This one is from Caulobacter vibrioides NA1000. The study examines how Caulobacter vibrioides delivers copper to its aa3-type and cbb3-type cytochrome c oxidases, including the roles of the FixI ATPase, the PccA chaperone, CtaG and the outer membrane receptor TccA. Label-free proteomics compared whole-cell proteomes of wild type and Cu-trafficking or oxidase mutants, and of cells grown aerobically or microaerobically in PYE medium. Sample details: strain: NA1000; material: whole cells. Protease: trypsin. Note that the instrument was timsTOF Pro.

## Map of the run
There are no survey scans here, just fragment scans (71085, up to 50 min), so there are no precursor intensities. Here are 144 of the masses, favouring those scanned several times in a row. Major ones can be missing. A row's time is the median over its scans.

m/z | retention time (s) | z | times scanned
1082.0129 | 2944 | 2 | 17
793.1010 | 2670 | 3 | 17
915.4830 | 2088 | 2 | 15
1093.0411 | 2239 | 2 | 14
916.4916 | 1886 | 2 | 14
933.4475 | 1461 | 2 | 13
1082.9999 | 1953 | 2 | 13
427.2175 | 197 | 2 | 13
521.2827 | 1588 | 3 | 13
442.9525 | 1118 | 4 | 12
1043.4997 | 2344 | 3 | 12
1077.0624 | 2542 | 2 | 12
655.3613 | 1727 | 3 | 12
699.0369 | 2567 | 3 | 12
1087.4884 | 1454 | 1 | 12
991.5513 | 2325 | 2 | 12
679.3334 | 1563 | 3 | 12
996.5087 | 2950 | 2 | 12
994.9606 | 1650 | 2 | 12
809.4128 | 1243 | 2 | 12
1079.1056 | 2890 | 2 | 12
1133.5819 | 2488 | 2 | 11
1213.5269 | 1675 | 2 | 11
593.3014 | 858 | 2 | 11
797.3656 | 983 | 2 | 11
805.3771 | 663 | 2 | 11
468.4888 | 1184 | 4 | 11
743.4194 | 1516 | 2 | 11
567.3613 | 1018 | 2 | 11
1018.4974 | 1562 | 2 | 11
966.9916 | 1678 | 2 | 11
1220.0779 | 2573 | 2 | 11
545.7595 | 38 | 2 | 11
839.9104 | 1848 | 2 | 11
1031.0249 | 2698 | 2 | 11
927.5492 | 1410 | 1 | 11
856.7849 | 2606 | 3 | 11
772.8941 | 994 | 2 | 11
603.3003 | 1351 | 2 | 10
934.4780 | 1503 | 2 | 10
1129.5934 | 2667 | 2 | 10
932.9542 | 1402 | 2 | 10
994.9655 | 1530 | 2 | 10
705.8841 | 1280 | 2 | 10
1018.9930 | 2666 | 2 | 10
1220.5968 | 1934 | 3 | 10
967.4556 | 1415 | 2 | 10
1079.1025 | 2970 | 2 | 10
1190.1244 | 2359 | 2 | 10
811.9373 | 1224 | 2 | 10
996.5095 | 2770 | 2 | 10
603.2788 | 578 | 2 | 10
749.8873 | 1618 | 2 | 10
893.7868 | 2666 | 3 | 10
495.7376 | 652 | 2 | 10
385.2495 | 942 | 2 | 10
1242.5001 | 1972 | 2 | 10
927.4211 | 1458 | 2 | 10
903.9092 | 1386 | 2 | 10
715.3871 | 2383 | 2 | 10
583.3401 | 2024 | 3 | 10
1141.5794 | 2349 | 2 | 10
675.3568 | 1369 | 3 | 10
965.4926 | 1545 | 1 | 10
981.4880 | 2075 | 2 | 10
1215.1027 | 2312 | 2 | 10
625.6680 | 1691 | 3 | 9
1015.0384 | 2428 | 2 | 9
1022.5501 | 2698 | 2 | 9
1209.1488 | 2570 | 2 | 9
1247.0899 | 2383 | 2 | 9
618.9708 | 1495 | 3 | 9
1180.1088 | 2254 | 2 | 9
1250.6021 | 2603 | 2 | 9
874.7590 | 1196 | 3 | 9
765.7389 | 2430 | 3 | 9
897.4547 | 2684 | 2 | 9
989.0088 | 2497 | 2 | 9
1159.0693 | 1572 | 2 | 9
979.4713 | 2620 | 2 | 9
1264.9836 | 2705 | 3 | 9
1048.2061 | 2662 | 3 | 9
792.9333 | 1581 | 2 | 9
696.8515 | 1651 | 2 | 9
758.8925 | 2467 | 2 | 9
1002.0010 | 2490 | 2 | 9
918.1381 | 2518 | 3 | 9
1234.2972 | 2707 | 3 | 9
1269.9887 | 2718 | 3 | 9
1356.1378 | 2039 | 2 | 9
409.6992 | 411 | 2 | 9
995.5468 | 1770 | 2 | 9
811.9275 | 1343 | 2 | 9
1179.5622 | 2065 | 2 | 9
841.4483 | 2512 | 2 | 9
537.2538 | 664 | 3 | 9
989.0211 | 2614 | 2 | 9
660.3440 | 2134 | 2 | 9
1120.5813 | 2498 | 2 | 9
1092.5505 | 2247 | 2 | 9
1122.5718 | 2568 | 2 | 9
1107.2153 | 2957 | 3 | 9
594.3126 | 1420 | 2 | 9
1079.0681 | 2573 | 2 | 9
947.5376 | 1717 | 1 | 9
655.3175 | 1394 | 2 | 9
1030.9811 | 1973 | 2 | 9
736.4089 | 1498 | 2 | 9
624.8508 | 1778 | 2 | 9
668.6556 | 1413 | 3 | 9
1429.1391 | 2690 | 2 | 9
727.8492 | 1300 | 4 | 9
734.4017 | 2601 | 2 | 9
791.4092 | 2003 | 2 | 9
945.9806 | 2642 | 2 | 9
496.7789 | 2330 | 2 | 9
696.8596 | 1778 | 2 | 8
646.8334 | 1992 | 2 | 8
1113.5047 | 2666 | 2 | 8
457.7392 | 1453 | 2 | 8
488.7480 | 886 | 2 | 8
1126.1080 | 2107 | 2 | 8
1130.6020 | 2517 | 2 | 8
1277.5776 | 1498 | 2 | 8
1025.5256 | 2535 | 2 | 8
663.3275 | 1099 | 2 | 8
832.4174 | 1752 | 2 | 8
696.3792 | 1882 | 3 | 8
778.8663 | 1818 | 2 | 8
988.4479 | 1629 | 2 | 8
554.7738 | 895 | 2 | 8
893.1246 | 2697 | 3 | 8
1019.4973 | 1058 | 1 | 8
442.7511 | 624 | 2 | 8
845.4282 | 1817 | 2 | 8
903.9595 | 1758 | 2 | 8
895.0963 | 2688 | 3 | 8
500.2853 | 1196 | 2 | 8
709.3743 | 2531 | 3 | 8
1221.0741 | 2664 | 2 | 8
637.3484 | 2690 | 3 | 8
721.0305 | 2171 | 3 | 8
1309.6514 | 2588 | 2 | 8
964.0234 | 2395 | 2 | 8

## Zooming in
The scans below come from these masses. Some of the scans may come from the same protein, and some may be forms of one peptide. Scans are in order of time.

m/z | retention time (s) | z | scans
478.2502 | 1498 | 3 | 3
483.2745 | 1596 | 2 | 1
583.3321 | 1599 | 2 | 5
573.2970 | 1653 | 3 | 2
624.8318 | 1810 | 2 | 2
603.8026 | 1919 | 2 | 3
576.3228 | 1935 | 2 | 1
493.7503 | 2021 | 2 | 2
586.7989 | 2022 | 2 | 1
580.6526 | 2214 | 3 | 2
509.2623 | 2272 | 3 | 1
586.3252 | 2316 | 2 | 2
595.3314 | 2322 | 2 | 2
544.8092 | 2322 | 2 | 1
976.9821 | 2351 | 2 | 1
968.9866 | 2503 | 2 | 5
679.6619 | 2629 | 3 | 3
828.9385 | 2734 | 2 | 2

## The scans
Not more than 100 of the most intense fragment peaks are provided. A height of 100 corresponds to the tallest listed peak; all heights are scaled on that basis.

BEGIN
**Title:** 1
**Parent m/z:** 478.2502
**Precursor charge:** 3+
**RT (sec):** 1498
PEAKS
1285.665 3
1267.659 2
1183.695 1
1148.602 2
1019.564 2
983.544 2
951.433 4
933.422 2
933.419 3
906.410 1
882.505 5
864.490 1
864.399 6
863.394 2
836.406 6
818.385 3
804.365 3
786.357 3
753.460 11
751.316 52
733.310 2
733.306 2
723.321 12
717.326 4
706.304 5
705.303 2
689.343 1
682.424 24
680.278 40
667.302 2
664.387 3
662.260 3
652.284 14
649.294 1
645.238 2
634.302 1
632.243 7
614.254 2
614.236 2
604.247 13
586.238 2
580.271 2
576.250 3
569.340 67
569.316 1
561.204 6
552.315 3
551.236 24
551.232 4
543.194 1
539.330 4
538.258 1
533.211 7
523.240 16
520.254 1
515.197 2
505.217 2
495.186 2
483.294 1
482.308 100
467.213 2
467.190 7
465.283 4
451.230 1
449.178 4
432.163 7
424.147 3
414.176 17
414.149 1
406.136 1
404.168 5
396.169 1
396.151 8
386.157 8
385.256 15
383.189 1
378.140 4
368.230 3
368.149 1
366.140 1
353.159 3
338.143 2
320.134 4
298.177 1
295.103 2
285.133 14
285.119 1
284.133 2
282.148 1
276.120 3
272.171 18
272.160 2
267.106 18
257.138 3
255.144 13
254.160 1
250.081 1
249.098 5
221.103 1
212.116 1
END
Annotated peaks:
249.098 → internal HE-H2O
254.160 → y2-H2O
255.144 → y2-NH3
257.138 → a2
267.106 → internal HE
272.160 → internal ALS
272.171 → y2
276.120 → b4++
285.133 → b2
298.177 → internal LSP
320.134 → internal HEA-H2O
338.143 → internal HEA
368.230 → y3-NH3
378.140 → internal EHE-H2O
385.256 → y3
386.157 → internal HEH-H2O
396.151 → internal EHE
396.169 → b3-H2O
404.168 → internal HEH
414.176 → b3
451.230 → internal HEAL
465.283 → y4-NH3
467.190 → internal EHEA
467.213 → b8-H2O++
482.308 → y4
523.240 → a4
533.211 → internal HEHE
551.236 → b4
552.315 → y5-NH3
569.340 → y5
652.284 → a5
680.278 → b5
682.424 → y6
723.321 → a6
733.306 → b6-H2O
751.316 → b6
753.460 → y7
836.406 → a7
864.399 → b7
864.490 → y8-H2O
882.505 → y8
933.422 → b8-H2O
951.433 → b8
1019.564 → y9
1148.602 → y10
1267.659 → y11-H2O
1285.665 → y11
Hits:
- FHEHEALSPLPR, probability 99%
Source protein: Fumarylacetoacetase superfamily protein (CCNA_02614, A0A0H3CB03)

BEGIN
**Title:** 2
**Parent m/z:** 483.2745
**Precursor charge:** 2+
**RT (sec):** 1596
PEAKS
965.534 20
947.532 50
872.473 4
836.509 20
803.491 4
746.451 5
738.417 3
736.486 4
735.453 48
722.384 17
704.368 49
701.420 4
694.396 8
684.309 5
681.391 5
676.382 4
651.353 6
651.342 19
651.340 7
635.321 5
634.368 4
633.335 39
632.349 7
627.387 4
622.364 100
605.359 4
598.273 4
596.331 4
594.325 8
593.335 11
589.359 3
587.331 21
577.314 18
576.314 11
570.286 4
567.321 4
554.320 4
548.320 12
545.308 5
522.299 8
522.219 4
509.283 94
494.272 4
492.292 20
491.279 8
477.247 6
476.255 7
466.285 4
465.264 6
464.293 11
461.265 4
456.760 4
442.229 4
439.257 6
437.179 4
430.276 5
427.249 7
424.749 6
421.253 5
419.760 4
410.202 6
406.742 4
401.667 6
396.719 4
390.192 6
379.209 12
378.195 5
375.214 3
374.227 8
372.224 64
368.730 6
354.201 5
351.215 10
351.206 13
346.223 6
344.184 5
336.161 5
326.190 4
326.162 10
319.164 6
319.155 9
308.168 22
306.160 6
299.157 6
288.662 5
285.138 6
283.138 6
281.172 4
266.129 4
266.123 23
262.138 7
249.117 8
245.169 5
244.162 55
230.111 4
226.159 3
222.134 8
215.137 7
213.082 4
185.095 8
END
Annotated peaks:
215.137 → internal TL
244.162 → y2
266.123 → internal HGA
288.662 → b5-H2O++
344.184 → b3
372.224 → y4
379.209 → internal LHGA
421.253 → internal LLHG
439.257 → b4-H2O
509.283 → y5
576.314 → b5-H2O
594.325 → b5
622.364 → y6
633.335 → b6-H2O
651.342 → b6
704.368 → b7-H2O
722.384 → b7
735.453 → y7
836.509 → y8
Hits:
- ETLLHGAPK, probability 50%
- ETILHGAPK, probability 50%
The sequence fits with Ile and with Leu.
Source protein: Fumarylacetoacetase superfamily protein (CCNA_02614, A0A0H3CB03)

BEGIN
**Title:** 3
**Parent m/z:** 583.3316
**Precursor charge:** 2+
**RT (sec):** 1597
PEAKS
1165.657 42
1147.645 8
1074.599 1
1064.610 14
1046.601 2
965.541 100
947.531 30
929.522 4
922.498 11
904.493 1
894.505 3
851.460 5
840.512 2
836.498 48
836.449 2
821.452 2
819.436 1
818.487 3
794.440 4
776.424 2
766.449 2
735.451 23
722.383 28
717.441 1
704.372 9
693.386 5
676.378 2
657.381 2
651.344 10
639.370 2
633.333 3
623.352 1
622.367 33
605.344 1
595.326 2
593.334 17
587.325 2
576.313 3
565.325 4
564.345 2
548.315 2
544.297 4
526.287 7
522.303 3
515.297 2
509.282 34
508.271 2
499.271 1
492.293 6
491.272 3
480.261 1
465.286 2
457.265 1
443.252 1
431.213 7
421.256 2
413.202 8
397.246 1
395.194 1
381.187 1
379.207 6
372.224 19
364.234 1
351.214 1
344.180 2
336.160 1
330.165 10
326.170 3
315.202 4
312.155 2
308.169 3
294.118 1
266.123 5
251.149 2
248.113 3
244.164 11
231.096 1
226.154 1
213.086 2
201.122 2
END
Annotated peaks:
201.122 → b2
213.086 → internal ET-H2O
226.154 → y2-H2O
231.096 → internal ET
244.164 → y2
251.149 → internal LH
266.123 → internal HGA
308.169 → internal LHG
312.155 → b3-H2O
315.202 → y3
326.170 → internal ETL-H2O
330.165 → b3
344.180 → internal ETL
364.234 → internal LLH
372.224 → y4
379.207 → internal LHGA
413.202 → b4-H2O
421.256 → internal LLHG
431.213 → b4
443.252 → internal VETL
457.265 → internal ETLL
509.282 → y5
526.287 → b5-H2O
544.297 → b5
605.344 → y6-NH3
622.367 → y6
639.370 → b6-H2O
657.381 → b6
735.451 → y7
766.449 → a7
776.424 → b7-H2O
794.440 → b7
818.487 → y8-H2O
836.498 → y8
851.460 → b8
894.505 → a9
904.493 → b9-H2O
922.498 → b9
947.531 → y9-H2O
965.541 → y9
1046.601 → y10-H2O
1064.610 → y10
1165.657 → prec
Hits:
- TVETLLHGAPK, probability 50%
- TVETILHGAPK, probability 50%
The sequence fits with Ile and with Leu.
Source protein: Fumarylacetoacetase superfamily protein (CCNA_02614, A0A0H3CB03)

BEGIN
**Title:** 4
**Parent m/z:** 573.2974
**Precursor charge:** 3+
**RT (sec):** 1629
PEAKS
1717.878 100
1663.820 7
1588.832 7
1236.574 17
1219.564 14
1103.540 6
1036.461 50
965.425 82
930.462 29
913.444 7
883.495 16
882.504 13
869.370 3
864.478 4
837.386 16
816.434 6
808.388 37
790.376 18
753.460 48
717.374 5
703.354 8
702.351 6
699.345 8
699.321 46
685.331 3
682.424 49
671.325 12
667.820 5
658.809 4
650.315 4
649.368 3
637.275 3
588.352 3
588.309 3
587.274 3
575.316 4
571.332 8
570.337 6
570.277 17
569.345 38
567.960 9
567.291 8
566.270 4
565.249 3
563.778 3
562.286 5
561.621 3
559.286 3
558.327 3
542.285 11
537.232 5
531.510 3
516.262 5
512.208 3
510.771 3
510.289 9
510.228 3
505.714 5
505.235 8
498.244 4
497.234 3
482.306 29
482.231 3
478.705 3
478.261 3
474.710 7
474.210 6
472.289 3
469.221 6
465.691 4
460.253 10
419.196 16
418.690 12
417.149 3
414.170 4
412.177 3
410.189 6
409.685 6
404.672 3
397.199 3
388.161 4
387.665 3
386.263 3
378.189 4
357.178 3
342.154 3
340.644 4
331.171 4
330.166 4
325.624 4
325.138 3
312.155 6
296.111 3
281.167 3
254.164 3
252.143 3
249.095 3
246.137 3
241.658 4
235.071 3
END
Compared with scan 1, the neutral mass is about 285.14 Da heavier. Shared peaks include scan 1's y4, y5, y6, y7 and y8. Shifted by that mass, divided by the ion's charge: that scan's b2 to 570.277 (b4 here), b3 to 699.321 (b5 here), b4++ to 418.690 (b6++ here), b5 to 965.425 (b7 here), b6 to 1036.461 (b8 here).
Annotated peaks:
241.658 → y4++
409.685 → b6-H2O++
418.690 → b6++
474.210 → b7-H2O++
474.710 → b7-H2O++ iso1
482.306 → y4
510.289 → y9++
542.285 → a4
566.270 → b9-H2O++
567.291 → prec-H2O+++
569.345 → y5
570.277 → b4
658.809 → b11-NH3++
671.325 → a5
682.424 → y6
699.321 → b5
753.460 → y7
882.504 → y8
965.425 → b7
1036.461 → b8
1236.574 → b10
1588.832 → y13
1717.878 → prec
Hits:
- ERFHEHEALSPLPR, probability 99%
Source protein: Fumarylacetoacetase superfamily protein (CCNA_02614, A0A0H3CB03)

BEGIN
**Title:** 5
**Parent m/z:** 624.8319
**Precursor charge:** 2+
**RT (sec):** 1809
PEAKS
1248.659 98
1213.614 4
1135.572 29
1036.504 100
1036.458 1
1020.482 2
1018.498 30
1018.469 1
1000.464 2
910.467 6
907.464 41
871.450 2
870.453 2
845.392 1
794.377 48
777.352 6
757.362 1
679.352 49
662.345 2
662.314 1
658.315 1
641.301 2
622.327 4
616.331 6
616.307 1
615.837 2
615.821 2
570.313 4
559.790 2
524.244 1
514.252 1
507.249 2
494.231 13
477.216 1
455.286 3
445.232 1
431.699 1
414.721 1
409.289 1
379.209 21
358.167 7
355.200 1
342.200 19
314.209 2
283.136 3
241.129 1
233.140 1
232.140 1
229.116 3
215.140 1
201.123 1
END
Annotated peaks:
201.123 → internal VE-CO
229.116 → internal VE
232.140 → y2
314.209 → a3
342.200 → b3
379.209 → y3
445.232 → y8-H2O++
455.286 → b4
494.231 → y4
570.313 → b5
615.821 → prec-H2O++
622.327 → y5
679.352 → y6
777.352 → y7-NH3
794.377 → y7
870.453 → b8
871.450 → b8 iso1
907.464 → y8
1018.498 → y9-H2O
1036.504 → y9
1135.572 → y10
1248.659 → prec
Hits:
- LVELDGKDFGR, probability 99%
Source protein: Fumarylacetoacetase superfamily protein (CCNA_02614, A0A0H3CB03)

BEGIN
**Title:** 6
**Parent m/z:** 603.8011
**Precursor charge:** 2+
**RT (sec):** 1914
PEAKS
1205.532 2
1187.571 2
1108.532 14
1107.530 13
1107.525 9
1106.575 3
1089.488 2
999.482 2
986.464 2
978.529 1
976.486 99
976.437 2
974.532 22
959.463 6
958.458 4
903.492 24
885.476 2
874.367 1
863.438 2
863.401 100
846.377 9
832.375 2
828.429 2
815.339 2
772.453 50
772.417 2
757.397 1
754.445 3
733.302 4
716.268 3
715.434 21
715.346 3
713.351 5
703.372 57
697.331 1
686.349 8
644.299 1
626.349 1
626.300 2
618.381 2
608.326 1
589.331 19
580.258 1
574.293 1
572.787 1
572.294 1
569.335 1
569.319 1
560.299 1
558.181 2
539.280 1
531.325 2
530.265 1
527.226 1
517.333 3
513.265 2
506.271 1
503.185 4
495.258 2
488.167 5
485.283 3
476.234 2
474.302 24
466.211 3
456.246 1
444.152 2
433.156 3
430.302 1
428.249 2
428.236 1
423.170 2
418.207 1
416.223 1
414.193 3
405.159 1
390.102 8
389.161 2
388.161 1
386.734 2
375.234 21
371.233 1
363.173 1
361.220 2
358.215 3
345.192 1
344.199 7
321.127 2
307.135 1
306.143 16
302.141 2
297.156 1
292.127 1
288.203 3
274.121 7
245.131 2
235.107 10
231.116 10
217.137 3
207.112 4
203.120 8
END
Annotated peaks:
203.120 → a2
217.137 → internal ML-CO
231.116 → b2
245.131 → internal ML
274.121 → internal LC(+57.02)
288.203 → y2
344.199 → b3
375.234 → y3
388.161 → internal LC(+57.02)N
405.159 → internal MLC(+57.02)
474.302 → y4
589.331 → y5
686.349 → y6-NH3
703.372 → y6
716.268 → b6-NH3
733.302 → b6
815.339 → b7-NH3
832.375 → b7
846.377 → y7-NH3
863.401 → y7
959.463 → y8-NH3
976.486 → y8
1107.530 → y9
1108.532 → y9 iso1
Hits:
- VMLC(+57.02)NDVSLR, probability 99%
Source protein: Fumarylacetoacetase superfamily protein (CCNA_02614, A0A0H3CB03)

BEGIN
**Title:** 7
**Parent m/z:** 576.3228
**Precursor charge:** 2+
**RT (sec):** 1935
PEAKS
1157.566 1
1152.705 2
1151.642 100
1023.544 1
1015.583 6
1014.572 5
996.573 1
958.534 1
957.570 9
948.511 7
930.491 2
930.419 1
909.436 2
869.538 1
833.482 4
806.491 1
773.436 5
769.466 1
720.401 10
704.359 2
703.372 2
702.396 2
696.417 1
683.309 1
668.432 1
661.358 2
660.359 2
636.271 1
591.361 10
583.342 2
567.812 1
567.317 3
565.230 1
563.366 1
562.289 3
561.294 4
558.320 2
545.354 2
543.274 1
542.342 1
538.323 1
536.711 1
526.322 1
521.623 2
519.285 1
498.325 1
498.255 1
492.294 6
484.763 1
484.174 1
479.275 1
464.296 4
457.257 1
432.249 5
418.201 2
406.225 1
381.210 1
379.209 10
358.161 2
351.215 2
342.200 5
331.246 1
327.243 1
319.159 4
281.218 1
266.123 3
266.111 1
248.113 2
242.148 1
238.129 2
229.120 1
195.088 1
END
Annotated peaks:
195.088 → b2
238.129 → a3
242.148 → internal GAL
248.113 → b3-H2O
266.123 → b3
319.159 → y3
342.200 → internal LVE
351.215 → a4
358.161 → internal ELD
379.209 → b4
432.249 → y4
464.296 → a5
479.275 → y9++
492.294 → b5
543.274 → y5-H2O
561.294 → y5
563.366 → a6
567.317 → prec-H2O++
567.812 → prec-NH3++
591.361 → b6
660.359 → y6
702.396 → b7-H2O
720.401 → b7
773.436 → y7
833.482 → b8
930.491 → b9-H2O
948.511 → b9
957.570 → y9
996.573 → y10-H2O
1014.572 → y10
1015.583 → y10 iso1
1151.642 → prec
Hits:
- HGALLVELDGK, probability 99%
Source protein: Fumarylacetoacetase superfamily protein (CCNA_02614, A0A0H3CB03)

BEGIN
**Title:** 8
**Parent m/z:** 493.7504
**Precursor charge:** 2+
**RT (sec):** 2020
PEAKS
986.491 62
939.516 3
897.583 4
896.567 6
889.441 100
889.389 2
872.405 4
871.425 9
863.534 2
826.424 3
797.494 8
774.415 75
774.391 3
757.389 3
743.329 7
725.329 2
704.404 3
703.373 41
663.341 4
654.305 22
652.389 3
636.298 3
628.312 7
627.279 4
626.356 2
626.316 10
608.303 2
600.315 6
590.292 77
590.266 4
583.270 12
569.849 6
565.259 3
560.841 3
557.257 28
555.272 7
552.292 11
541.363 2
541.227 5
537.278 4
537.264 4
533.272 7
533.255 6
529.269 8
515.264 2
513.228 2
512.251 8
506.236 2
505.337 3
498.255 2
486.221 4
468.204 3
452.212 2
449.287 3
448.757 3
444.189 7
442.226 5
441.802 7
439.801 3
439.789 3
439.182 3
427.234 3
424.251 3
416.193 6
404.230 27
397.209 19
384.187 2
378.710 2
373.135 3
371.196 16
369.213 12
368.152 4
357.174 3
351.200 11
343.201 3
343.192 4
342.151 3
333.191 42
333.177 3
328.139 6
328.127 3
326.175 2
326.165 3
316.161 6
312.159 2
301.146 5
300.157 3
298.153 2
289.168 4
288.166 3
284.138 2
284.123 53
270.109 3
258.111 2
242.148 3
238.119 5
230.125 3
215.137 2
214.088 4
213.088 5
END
Annotated peaks:
213.088 → b2
242.148 → internal ALG
258.111 → internal GEA
284.123 → b3
300.157 → internal DAL
316.161 → y2-NH3
333.191 → y2
343.192 → y6-H2O++
357.174 → internal DALG
369.213 → a4
378.710 → y7-H2O++
397.209 → b4
404.230 → y3
444.189 → internal GEAW
515.264 → y4-H2O
533.272 → y4
555.272 → a6
565.259 → b6-H2O
583.270 → b6
590.292 → y5
626.316 → a7
636.298 → b7-H2O
654.305 → b7
703.373 → y6
757.389 → y7-NH3
774.415 → y7
871.425 → y8-H2O
872.405 → y8-NH3
889.441 → y8
986.491 → prec
Hits:
- PDALGEAWK, probability 99%
Source protein: Fumarylacetoacetase superfamily protein (CCNA_02614, A0A0H3CB03)

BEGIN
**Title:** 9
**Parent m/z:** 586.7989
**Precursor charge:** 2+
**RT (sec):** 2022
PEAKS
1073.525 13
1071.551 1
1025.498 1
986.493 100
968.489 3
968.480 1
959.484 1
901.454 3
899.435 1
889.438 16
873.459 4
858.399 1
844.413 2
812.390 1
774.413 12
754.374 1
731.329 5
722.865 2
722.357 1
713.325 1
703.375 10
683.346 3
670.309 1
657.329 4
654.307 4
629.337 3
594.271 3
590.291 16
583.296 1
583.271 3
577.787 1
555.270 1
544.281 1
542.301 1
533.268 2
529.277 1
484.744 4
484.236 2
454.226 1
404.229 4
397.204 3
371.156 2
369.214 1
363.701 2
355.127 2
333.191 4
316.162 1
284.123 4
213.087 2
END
Relative to scan 8, this peptide measures about 186.10 Da heavier. Recurring here: scan 8's y2, y3, y4, y5, y6, y7 and y8.
Annotated peaks:
213.087 → internal PD
284.123 → internal PDA
316.162 → y2-NH3
333.191 → y2
371.156 → internal SPDA
397.204 → internal PDAL
404.229 → y3
454.226 → internal PDALG
484.744 → y9-H2O++
533.268 → y4
577.787 → prec-H2O++
583.271 → internal PDALGE
590.291 → y5
703.375 → y6
774.413 → y7
889.438 → y8
968.480 → y9-H2O
986.493 → y9
1073.525 → y10
Hits:
- VSPDALGEAWK, probability 99%
Source protein: Fumarylacetoacetase superfamily protein (CCNA_02614, A0A0H3CB03)

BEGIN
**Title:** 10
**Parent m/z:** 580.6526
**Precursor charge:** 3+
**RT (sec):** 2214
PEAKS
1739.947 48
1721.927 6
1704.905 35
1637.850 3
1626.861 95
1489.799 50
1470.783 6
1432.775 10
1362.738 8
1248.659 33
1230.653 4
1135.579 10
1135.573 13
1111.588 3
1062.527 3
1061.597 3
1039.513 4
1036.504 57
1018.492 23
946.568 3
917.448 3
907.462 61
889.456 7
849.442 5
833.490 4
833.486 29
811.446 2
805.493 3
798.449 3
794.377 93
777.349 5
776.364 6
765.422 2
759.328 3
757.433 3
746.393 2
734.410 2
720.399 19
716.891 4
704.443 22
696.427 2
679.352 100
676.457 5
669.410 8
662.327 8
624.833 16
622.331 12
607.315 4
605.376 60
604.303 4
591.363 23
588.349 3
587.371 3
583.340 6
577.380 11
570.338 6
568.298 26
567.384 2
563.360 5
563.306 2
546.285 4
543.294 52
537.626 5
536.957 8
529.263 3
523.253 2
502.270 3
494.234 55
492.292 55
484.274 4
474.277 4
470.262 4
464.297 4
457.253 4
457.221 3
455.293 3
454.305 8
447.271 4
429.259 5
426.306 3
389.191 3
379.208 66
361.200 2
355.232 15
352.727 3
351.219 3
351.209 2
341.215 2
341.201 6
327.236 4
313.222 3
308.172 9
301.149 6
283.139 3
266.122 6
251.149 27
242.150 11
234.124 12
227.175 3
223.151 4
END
Relative to scan 5, the neutral mass is about 491.29 Da heavier. Shared peaks include scan 5's y4, y5, y6, y7, y8, y9 and y10. Shifted by that mass: scan 5's b3 to 833.486 (b8 here), b4 to 946.568 (b9 here), b5 to 1061.597 (b10 here).
Annotated peaks:
227.175 → internal LL
242.150 → internal GAL
251.149 → b2
266.122 → internal HGA
301.149 → internal DGK
308.172 → b3
352.727 → b7++
355.232 → internal GALL
361.200 → b4-H2O
379.208 → b4
464.297 → a5
474.277 → b5-H2O
492.292 → b5
494.234 → y4
577.380 → a6
587.371 → b6-H2O
605.376 → b6
622.331 → y5
624.833 → y11++
662.327 → y6-NH3
679.352 → y6
704.443 → b7
716.891 → y13++
746.393 → b14-NH3++
776.364 → y7-H2O
777.349 → y7-NH3
794.377 → y7
805.493 → a8
833.486 → b8
889.456 → y8-H2O
907.462 → y8
946.568 → b9
1018.492 → y9-H2O
1036.504 → y9
1061.597 → b10
1135.573 → y10
1230.653 → y11-H2O
1248.659 → y11
1432.775 → y13
1489.799 → y14
1626.861 → y15
1739.947 → prec
Hits:
- LHGALLVELDGKDFGR, probability 99%
Source protein: Fumarylacetoacetase superfamily protein (CCNA_02614, A0A0H3CB03)

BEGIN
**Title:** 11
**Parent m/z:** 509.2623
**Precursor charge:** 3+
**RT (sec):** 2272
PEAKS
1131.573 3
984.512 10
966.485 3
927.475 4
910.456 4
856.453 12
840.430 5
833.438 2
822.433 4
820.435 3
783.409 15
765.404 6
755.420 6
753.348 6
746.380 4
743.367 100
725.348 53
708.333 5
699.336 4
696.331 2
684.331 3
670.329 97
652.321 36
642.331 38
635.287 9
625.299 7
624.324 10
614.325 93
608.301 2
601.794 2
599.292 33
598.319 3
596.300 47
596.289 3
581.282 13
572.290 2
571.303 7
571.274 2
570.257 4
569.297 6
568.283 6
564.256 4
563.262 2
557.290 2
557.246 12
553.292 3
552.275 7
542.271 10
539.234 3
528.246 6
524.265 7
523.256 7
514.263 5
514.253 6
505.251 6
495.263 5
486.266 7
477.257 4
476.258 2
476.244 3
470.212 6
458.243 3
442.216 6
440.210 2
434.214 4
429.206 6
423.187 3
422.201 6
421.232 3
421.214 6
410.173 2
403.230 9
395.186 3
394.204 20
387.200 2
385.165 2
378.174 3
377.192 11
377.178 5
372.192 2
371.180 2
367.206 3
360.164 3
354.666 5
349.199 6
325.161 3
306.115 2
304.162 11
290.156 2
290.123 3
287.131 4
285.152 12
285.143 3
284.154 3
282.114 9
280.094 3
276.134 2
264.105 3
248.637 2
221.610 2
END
Annotated peaks:
264.105 → b3-H2O
276.134 → internal FGA
282.114 → b3
287.131 → y2-NH3
304.162 → y2
372.192 → y6++
377.192 → b4-H2O
403.230 → y3
440.210 → internal EQT(-18.01)V
486.266 → y4
524.265 → b5-H2O
542.271 → b5
557.290 → y10-H2O++
581.282 → b6-H2O
599.292 → b6
614.325 → y5
642.331 → a7
652.321 → b7-H2O
670.329 → b7
725.348 → y6-H2O
743.367 → y6
755.420 → a8
765.404 → b8-H2O
783.409 → b8
856.453 → y7
910.456 → y8-NH3
927.475 → y8
966.485 → y9-H2O
984.512 → y9
1131.573 → y10
Hits:
- GHSIFGAIEQT(-18.01)VER, probability 90%
Source protein: Fumarylacetoacetase superfamily protein (CCNA_02614, A0A0H3CB03)

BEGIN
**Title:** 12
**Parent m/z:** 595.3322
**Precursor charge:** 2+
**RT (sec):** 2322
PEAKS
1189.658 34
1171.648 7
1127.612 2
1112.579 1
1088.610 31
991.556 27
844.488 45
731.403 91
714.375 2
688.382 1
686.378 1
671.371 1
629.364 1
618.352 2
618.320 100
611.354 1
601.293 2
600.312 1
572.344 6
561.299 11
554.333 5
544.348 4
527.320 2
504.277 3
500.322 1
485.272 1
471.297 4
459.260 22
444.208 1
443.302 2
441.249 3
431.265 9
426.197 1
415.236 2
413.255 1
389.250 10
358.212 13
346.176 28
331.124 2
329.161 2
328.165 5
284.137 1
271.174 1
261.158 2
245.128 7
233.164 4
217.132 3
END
Annotated peaks:
217.132 → internal PF-CO
233.164 → internal FL-CO
245.128 → internal PF
261.158 → internal FL
271.174 → y2-NH3
328.165 → b3-H2O
331.124 → internal GGDT
346.176 → b3
358.212 → internal PFL
389.250 → y3
431.265 → a4
441.249 → b4-H2O
459.260 → b4
471.297 → internal PFLL
504.277 → y4
544.348 → a5
554.333 → b5-H2O
561.299 → y5
572.344 → b5
600.312 → y6-H2O
601.293 → y6-NH3
611.354 → b6-H2O
618.320 → y6
629.364 → b6
714.375 → y7-NH3
731.403 → y7
844.488 → y8
991.556 → y9
1088.610 → y10
1189.658 → prec
Hits:
- TPFLLGGDTIR, probability 99%
Source protein: Fumarylacetoacetase superfamily protein (CCNA_02614, A0A0H3CB03)

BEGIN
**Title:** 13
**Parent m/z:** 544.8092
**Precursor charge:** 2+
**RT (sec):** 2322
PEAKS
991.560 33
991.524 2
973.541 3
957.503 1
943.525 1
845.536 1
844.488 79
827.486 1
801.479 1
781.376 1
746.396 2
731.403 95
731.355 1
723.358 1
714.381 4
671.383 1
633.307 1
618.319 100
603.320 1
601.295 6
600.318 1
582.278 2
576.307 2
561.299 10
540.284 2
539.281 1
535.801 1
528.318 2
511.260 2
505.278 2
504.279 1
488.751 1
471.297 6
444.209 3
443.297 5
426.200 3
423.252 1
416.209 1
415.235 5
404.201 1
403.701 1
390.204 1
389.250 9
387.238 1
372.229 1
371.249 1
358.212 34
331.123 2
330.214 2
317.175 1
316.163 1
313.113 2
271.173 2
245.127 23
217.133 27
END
Relative to scan 12, the neutral mass is about 101.05 Da lighter. Recurring here: scan 12's y3, y4, y5, y6, y7, y8 and y9. Shifted by that mass: that scan's b3 to 245.127 (b2 here), b4 to 358.212 (b3 here), b5 to 471.297 (b4 here), b6 to 528.318 (b5 here).
Annotated peaks:
217.133 → a2
245.127 → b2
271.173 → y2-NH3
330.214 → a3
331.123 → internal GGDT
358.212 → b3
389.250 → y3
471.297 → b4
504.279 → y4
528.318 → b5
535.801 → prec-H2O++
561.299 → y5
601.295 → y6-NH3
618.319 → y6
714.381 → y7-NH3
731.403 → y7
844.488 → y8
973.541 → y9-H2O
991.560 → y9
Hits:
- PFLLGGDTIR, probability 99%
Source protein: Fumarylacetoacetase superfamily protein (CCNA_02614, A0A0H3CB03)

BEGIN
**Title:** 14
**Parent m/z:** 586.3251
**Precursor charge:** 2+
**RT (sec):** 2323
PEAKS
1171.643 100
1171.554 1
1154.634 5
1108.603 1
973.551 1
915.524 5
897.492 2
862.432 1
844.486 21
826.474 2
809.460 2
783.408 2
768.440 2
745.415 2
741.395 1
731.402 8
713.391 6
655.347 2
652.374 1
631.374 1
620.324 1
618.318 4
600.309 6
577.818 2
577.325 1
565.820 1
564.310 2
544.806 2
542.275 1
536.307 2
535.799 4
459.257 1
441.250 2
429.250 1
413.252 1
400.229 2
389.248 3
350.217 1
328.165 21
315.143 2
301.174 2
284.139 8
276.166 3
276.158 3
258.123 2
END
Against scan 12, this peptide measures about 18.01 Da lighter. The peaks in common include scan 12's y3, y6, y7 and y8. Shifted by that mass: scan 12's b3 to 328.165, b4 to 441.250.
Annotated peaks:
328.165 → b3
389.248 → y3
413.252 → a4
441.250 → b4
535.799 → y10-H2O++
544.806 → y10++
577.325 → prec-H2O++
600.309 → y6-H2O
618.318 → y6
713.391 → y7-H2O
731.402 → y7
783.408 → b8
826.474 → y8-H2O
844.486 → y8
973.551 → y9-H2O
1171.643 → prec
Hits:
- T(-18.01)PFLLGGDTIR, probability 85%
- another sequence or form, probability 15%
Source protein: Fumarylacetoacetase superfamily protein (CCNA_02614, A0A0H3CB03)

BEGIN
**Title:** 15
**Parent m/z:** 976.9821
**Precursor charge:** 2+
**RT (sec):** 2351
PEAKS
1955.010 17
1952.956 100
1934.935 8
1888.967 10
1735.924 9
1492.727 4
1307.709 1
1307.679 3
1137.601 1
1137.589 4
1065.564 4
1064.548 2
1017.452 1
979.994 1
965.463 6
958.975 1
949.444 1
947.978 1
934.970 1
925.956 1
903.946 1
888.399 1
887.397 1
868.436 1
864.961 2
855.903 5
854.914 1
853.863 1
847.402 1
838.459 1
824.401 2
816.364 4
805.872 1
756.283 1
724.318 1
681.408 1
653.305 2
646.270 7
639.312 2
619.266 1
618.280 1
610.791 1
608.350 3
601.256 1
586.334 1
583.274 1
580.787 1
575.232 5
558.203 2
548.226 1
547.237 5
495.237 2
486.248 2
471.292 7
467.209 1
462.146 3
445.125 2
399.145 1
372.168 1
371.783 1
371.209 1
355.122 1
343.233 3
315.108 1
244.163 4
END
Annotated peaks:
244.163 → y2
315.108 → b3
343.233 → y3
462.146 → b4
471.292 → y5
547.237 → a5
575.232 → b5
608.350 → y6
646.270 → b6
805.872 → b16++
816.364 → b8
887.397 → b9
903.946 → b18++
1137.589 → y11
1307.709 → y13
1735.924 → y17
1952.956 → prec
Hits:
- C(+57.02)GPM(+15.99)LAGLAESLEHGAVPK, probability 99%
Source protein: Fumarylacetoacetase superfamily protein (CCNA_02614, A0A0H3CB03)

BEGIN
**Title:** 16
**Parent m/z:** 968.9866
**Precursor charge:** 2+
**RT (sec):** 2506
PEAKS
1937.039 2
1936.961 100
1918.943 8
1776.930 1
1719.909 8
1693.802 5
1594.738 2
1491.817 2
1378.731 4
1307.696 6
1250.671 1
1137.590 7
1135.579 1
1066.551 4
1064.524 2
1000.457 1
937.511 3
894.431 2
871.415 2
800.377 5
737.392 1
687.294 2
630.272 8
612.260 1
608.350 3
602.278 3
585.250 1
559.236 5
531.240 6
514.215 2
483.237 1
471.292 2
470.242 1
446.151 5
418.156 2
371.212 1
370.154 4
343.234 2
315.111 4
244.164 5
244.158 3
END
Relative to scan 15, this peptide measures about 15.99 Da lighter. Shared peaks include scan 15's b3, y2, y3, y5, y6, y11 and y13. Shifted by that mass: that scan's b4 to 446.151, b5 to 559.236, b6 to 630.272, b8 to 800.377, b9 to 871.415.
Annotated peaks:
244.164 → y2
315.111 → b3
343.234 → y3
418.156 → a4
446.151 → b4
470.242 → internal PMLAG
471.292 → y5
531.240 → a5
559.236 → b5
602.278 → a6
608.350 → y6
612.260 → b6-H2O
630.272 → b6
687.294 → b7
737.392 → y7
800.377 → b8
871.415 → b9
937.511 → y9
1000.457 → b10
1066.551 → y10
1137.590 → y11
1250.671 → y12
1307.696 → y13
1378.731 → y14
1491.817 → y15
1594.738 → b16
1693.802 → b17
1719.909 → y17
1776.930 → y18
1936.961 → prec
Hits:
- C(+57.02)GPMLAGLAESLEHGAVPK, probability 99%
Source protein: Fumarylacetoacetase superfamily protein (CCNA_02614, A0A0H3CB03)

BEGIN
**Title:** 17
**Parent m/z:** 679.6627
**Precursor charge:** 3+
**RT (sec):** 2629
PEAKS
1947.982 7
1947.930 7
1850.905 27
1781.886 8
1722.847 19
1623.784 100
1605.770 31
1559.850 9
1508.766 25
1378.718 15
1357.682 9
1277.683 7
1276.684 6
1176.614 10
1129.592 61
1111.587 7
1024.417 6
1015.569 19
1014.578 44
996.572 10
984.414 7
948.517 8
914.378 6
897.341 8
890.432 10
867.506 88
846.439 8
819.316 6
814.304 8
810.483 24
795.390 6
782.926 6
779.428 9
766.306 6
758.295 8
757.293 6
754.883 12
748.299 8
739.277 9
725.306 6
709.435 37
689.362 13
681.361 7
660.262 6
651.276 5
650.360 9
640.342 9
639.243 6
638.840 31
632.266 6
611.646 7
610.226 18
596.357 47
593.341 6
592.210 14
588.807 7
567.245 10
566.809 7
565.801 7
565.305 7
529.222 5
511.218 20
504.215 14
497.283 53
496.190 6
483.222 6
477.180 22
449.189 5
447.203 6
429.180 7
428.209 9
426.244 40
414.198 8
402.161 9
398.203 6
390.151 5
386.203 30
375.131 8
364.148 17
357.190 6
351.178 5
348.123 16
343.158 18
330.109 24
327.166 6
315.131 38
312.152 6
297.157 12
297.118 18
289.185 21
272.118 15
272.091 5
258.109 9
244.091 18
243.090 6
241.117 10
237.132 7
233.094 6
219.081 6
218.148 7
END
Annotated peaks:
218.148 → y2
233.094 → internal MT
244.091 → internal DAG
258.109 → b3
289.185 → y3
297.118 → b4-H2O
315.131 → b4
330.109 → internal DMT-H2O
343.158 → internal DAGV
348.123 → internal DMT
351.178 → internal AHAA
364.148 → internal TFD
386.203 → a5
414.198 → b5
426.244 → y4
497.283 → y5
511.218 → b6-H2O
529.222 → b6
565.305 → y11++
596.357 → y6
638.840 → y12++
660.262 → b7
689.362 → y13++
709.435 → y7
754.883 → y14++
810.483 → y8
867.506 → y9
890.432 → y17++
996.572 → y10-H2O
1014.578 → y10
1111.587 → y11-H2O
1129.592 → y11
1276.684 → y12
1277.683 → y12 iso1
1508.766 → y14
1605.770 → y15-H2O
1623.784 → y15
1722.847 → y16
1850.905 → y18
1947.930 → y19-H2O
Hits:
- ADAGVDMTFDFGTLVAHAAK, probability 99%
Source protein: Fumarylacetoacetase superfamily protein (CCNA_02614, A0A0H3CB03)

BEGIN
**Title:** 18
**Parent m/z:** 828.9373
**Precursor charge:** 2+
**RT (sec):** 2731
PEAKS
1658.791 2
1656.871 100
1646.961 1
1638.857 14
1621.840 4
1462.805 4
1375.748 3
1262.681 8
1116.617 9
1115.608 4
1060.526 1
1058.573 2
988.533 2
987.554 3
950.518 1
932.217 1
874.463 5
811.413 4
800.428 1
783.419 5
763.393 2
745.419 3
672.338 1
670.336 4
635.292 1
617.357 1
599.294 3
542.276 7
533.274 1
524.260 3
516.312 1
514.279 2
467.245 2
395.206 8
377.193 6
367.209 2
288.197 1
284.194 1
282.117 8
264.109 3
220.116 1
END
Against scan 11, the neutral mass is about 131.09 Da heavier. The peaks in common include that scan's b3, b5, b6, b7 and b8. Shifted by that mass: that scan's y4 to 617.357 (y5 here), y5 to 745.419 (y6 here), y6 to 874.463 (y7 here), y7 to 987.554 (y8 here), y8 to 1058.573 (y9 here).
Annotated peaks:
264.109 → b3-H2O
282.117 → b3
367.209 → a4
377.193 → b4-H2O
395.206 → b4
514.279 → a5
516.312 → y4
524.260 → b5-H2O
542.276 → b5
599.294 → b6
617.357 → y5
670.336 → b7
745.419 → y6
763.393 → b14++
783.419 → b8
800.428 → y14++
874.463 → y7
987.554 → y8
1058.573 → y9
1115.608 → y10
1262.681 → y11
1375.748 → y12
1462.805 → y13
1656.871 → prec
Hits:
- GHSIFGAIEQTVERI, probability 99%
Source protein: Fumarylacetoacetase superfamily protein (CCNA_02614, A0A0H3CB03)

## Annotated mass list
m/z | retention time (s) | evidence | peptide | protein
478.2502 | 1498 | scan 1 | FHEHEALSPLPR | Fumarylacetoacetase superfamily protein (A0A0H3CB03)
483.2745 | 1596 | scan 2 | ETLLHGAPK (I or L uncertain) | Fumarylacetoacetase superfamily protein (A0A0H3CB03)
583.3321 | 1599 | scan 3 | TVETLLHGAPK (I or L uncertain) | Fumarylacetoacetase superfamily protein (A0A0H3CB03)
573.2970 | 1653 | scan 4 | ERFHEHEALSPLPR | Fumarylacetoacetase superfamily protein (A0A0H3CB03)
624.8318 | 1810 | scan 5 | LVELDGKDFGR | Fumarylacetoacetase superfamily protein (A0A0H3CB03)
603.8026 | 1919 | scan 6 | VMLC(+57.02)NDVSLR | Fumarylacetoacetase superfamily protein (A0A0H3CB03)
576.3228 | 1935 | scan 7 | HGALLVELDGK | Fumarylacetoacetase superfamily protein (A0A0H3CB03)
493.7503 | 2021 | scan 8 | PDALGEAWK | Fumarylacetoacetase superfamily protein (A0A0H3CB03)
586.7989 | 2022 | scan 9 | VSPDALGEAWK | Fumarylacetoacetase superfamily protein (A0A0H3CB03)
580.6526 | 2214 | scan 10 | LHGALLVELDGKDFGR | Fumarylacetoacetase superfamily protein (A0A0H3CB03)
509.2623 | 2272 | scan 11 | GHSIFGAIEQT(-18.01)VER | Fumarylacetoacetase superfamily protein (A0A0H3CB03)
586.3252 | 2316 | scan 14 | T(-18.01)PFLLGGDTIR | Fumarylacetoacetase superfamily protein (A0A0H3CB03)
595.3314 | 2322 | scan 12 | TPFLLGGDTIR | Fumarylacetoacetase superfamily protein (A0A0H3CB03)
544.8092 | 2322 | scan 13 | PFLLGGDTIR | Fumarylacetoacetase superfamily protein (A0A0H3CB03)
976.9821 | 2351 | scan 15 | C(+57.02)GPM(+15.99)LAGLAESLEHGAVPK | Fumarylacetoacetase superfamily protein (A0A0H3CB03)
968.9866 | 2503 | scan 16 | C(+57.02)GPMLAGLAESLEHGAVPK | Fumarylacetoacetase superfamily protein (A0A0H3CB03)
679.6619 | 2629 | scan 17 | ADAGVDMTFDFGTLVAHAAK | Fumarylacetoacetase superfamily protein (A0A0H3CB03)
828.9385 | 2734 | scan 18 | GHSIFGAIEQTVERI | Fumarylacetoacetase superfamily protein (A0A0H3CB03)

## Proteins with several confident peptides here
- Scans 1, 2, 3, 4, 5, 6, 7, 8, 9, 10, 11, 12, 13, 14, 15, 16, 17 and 18: 16 peptides of Fumarylacetoacetase superfamily protein (CCNA_02614, A0A0H3CB03). These scans cover residues 44-76, 164-173, 200-210, 214-249, 292-313 and 321-335 of its 335 residues.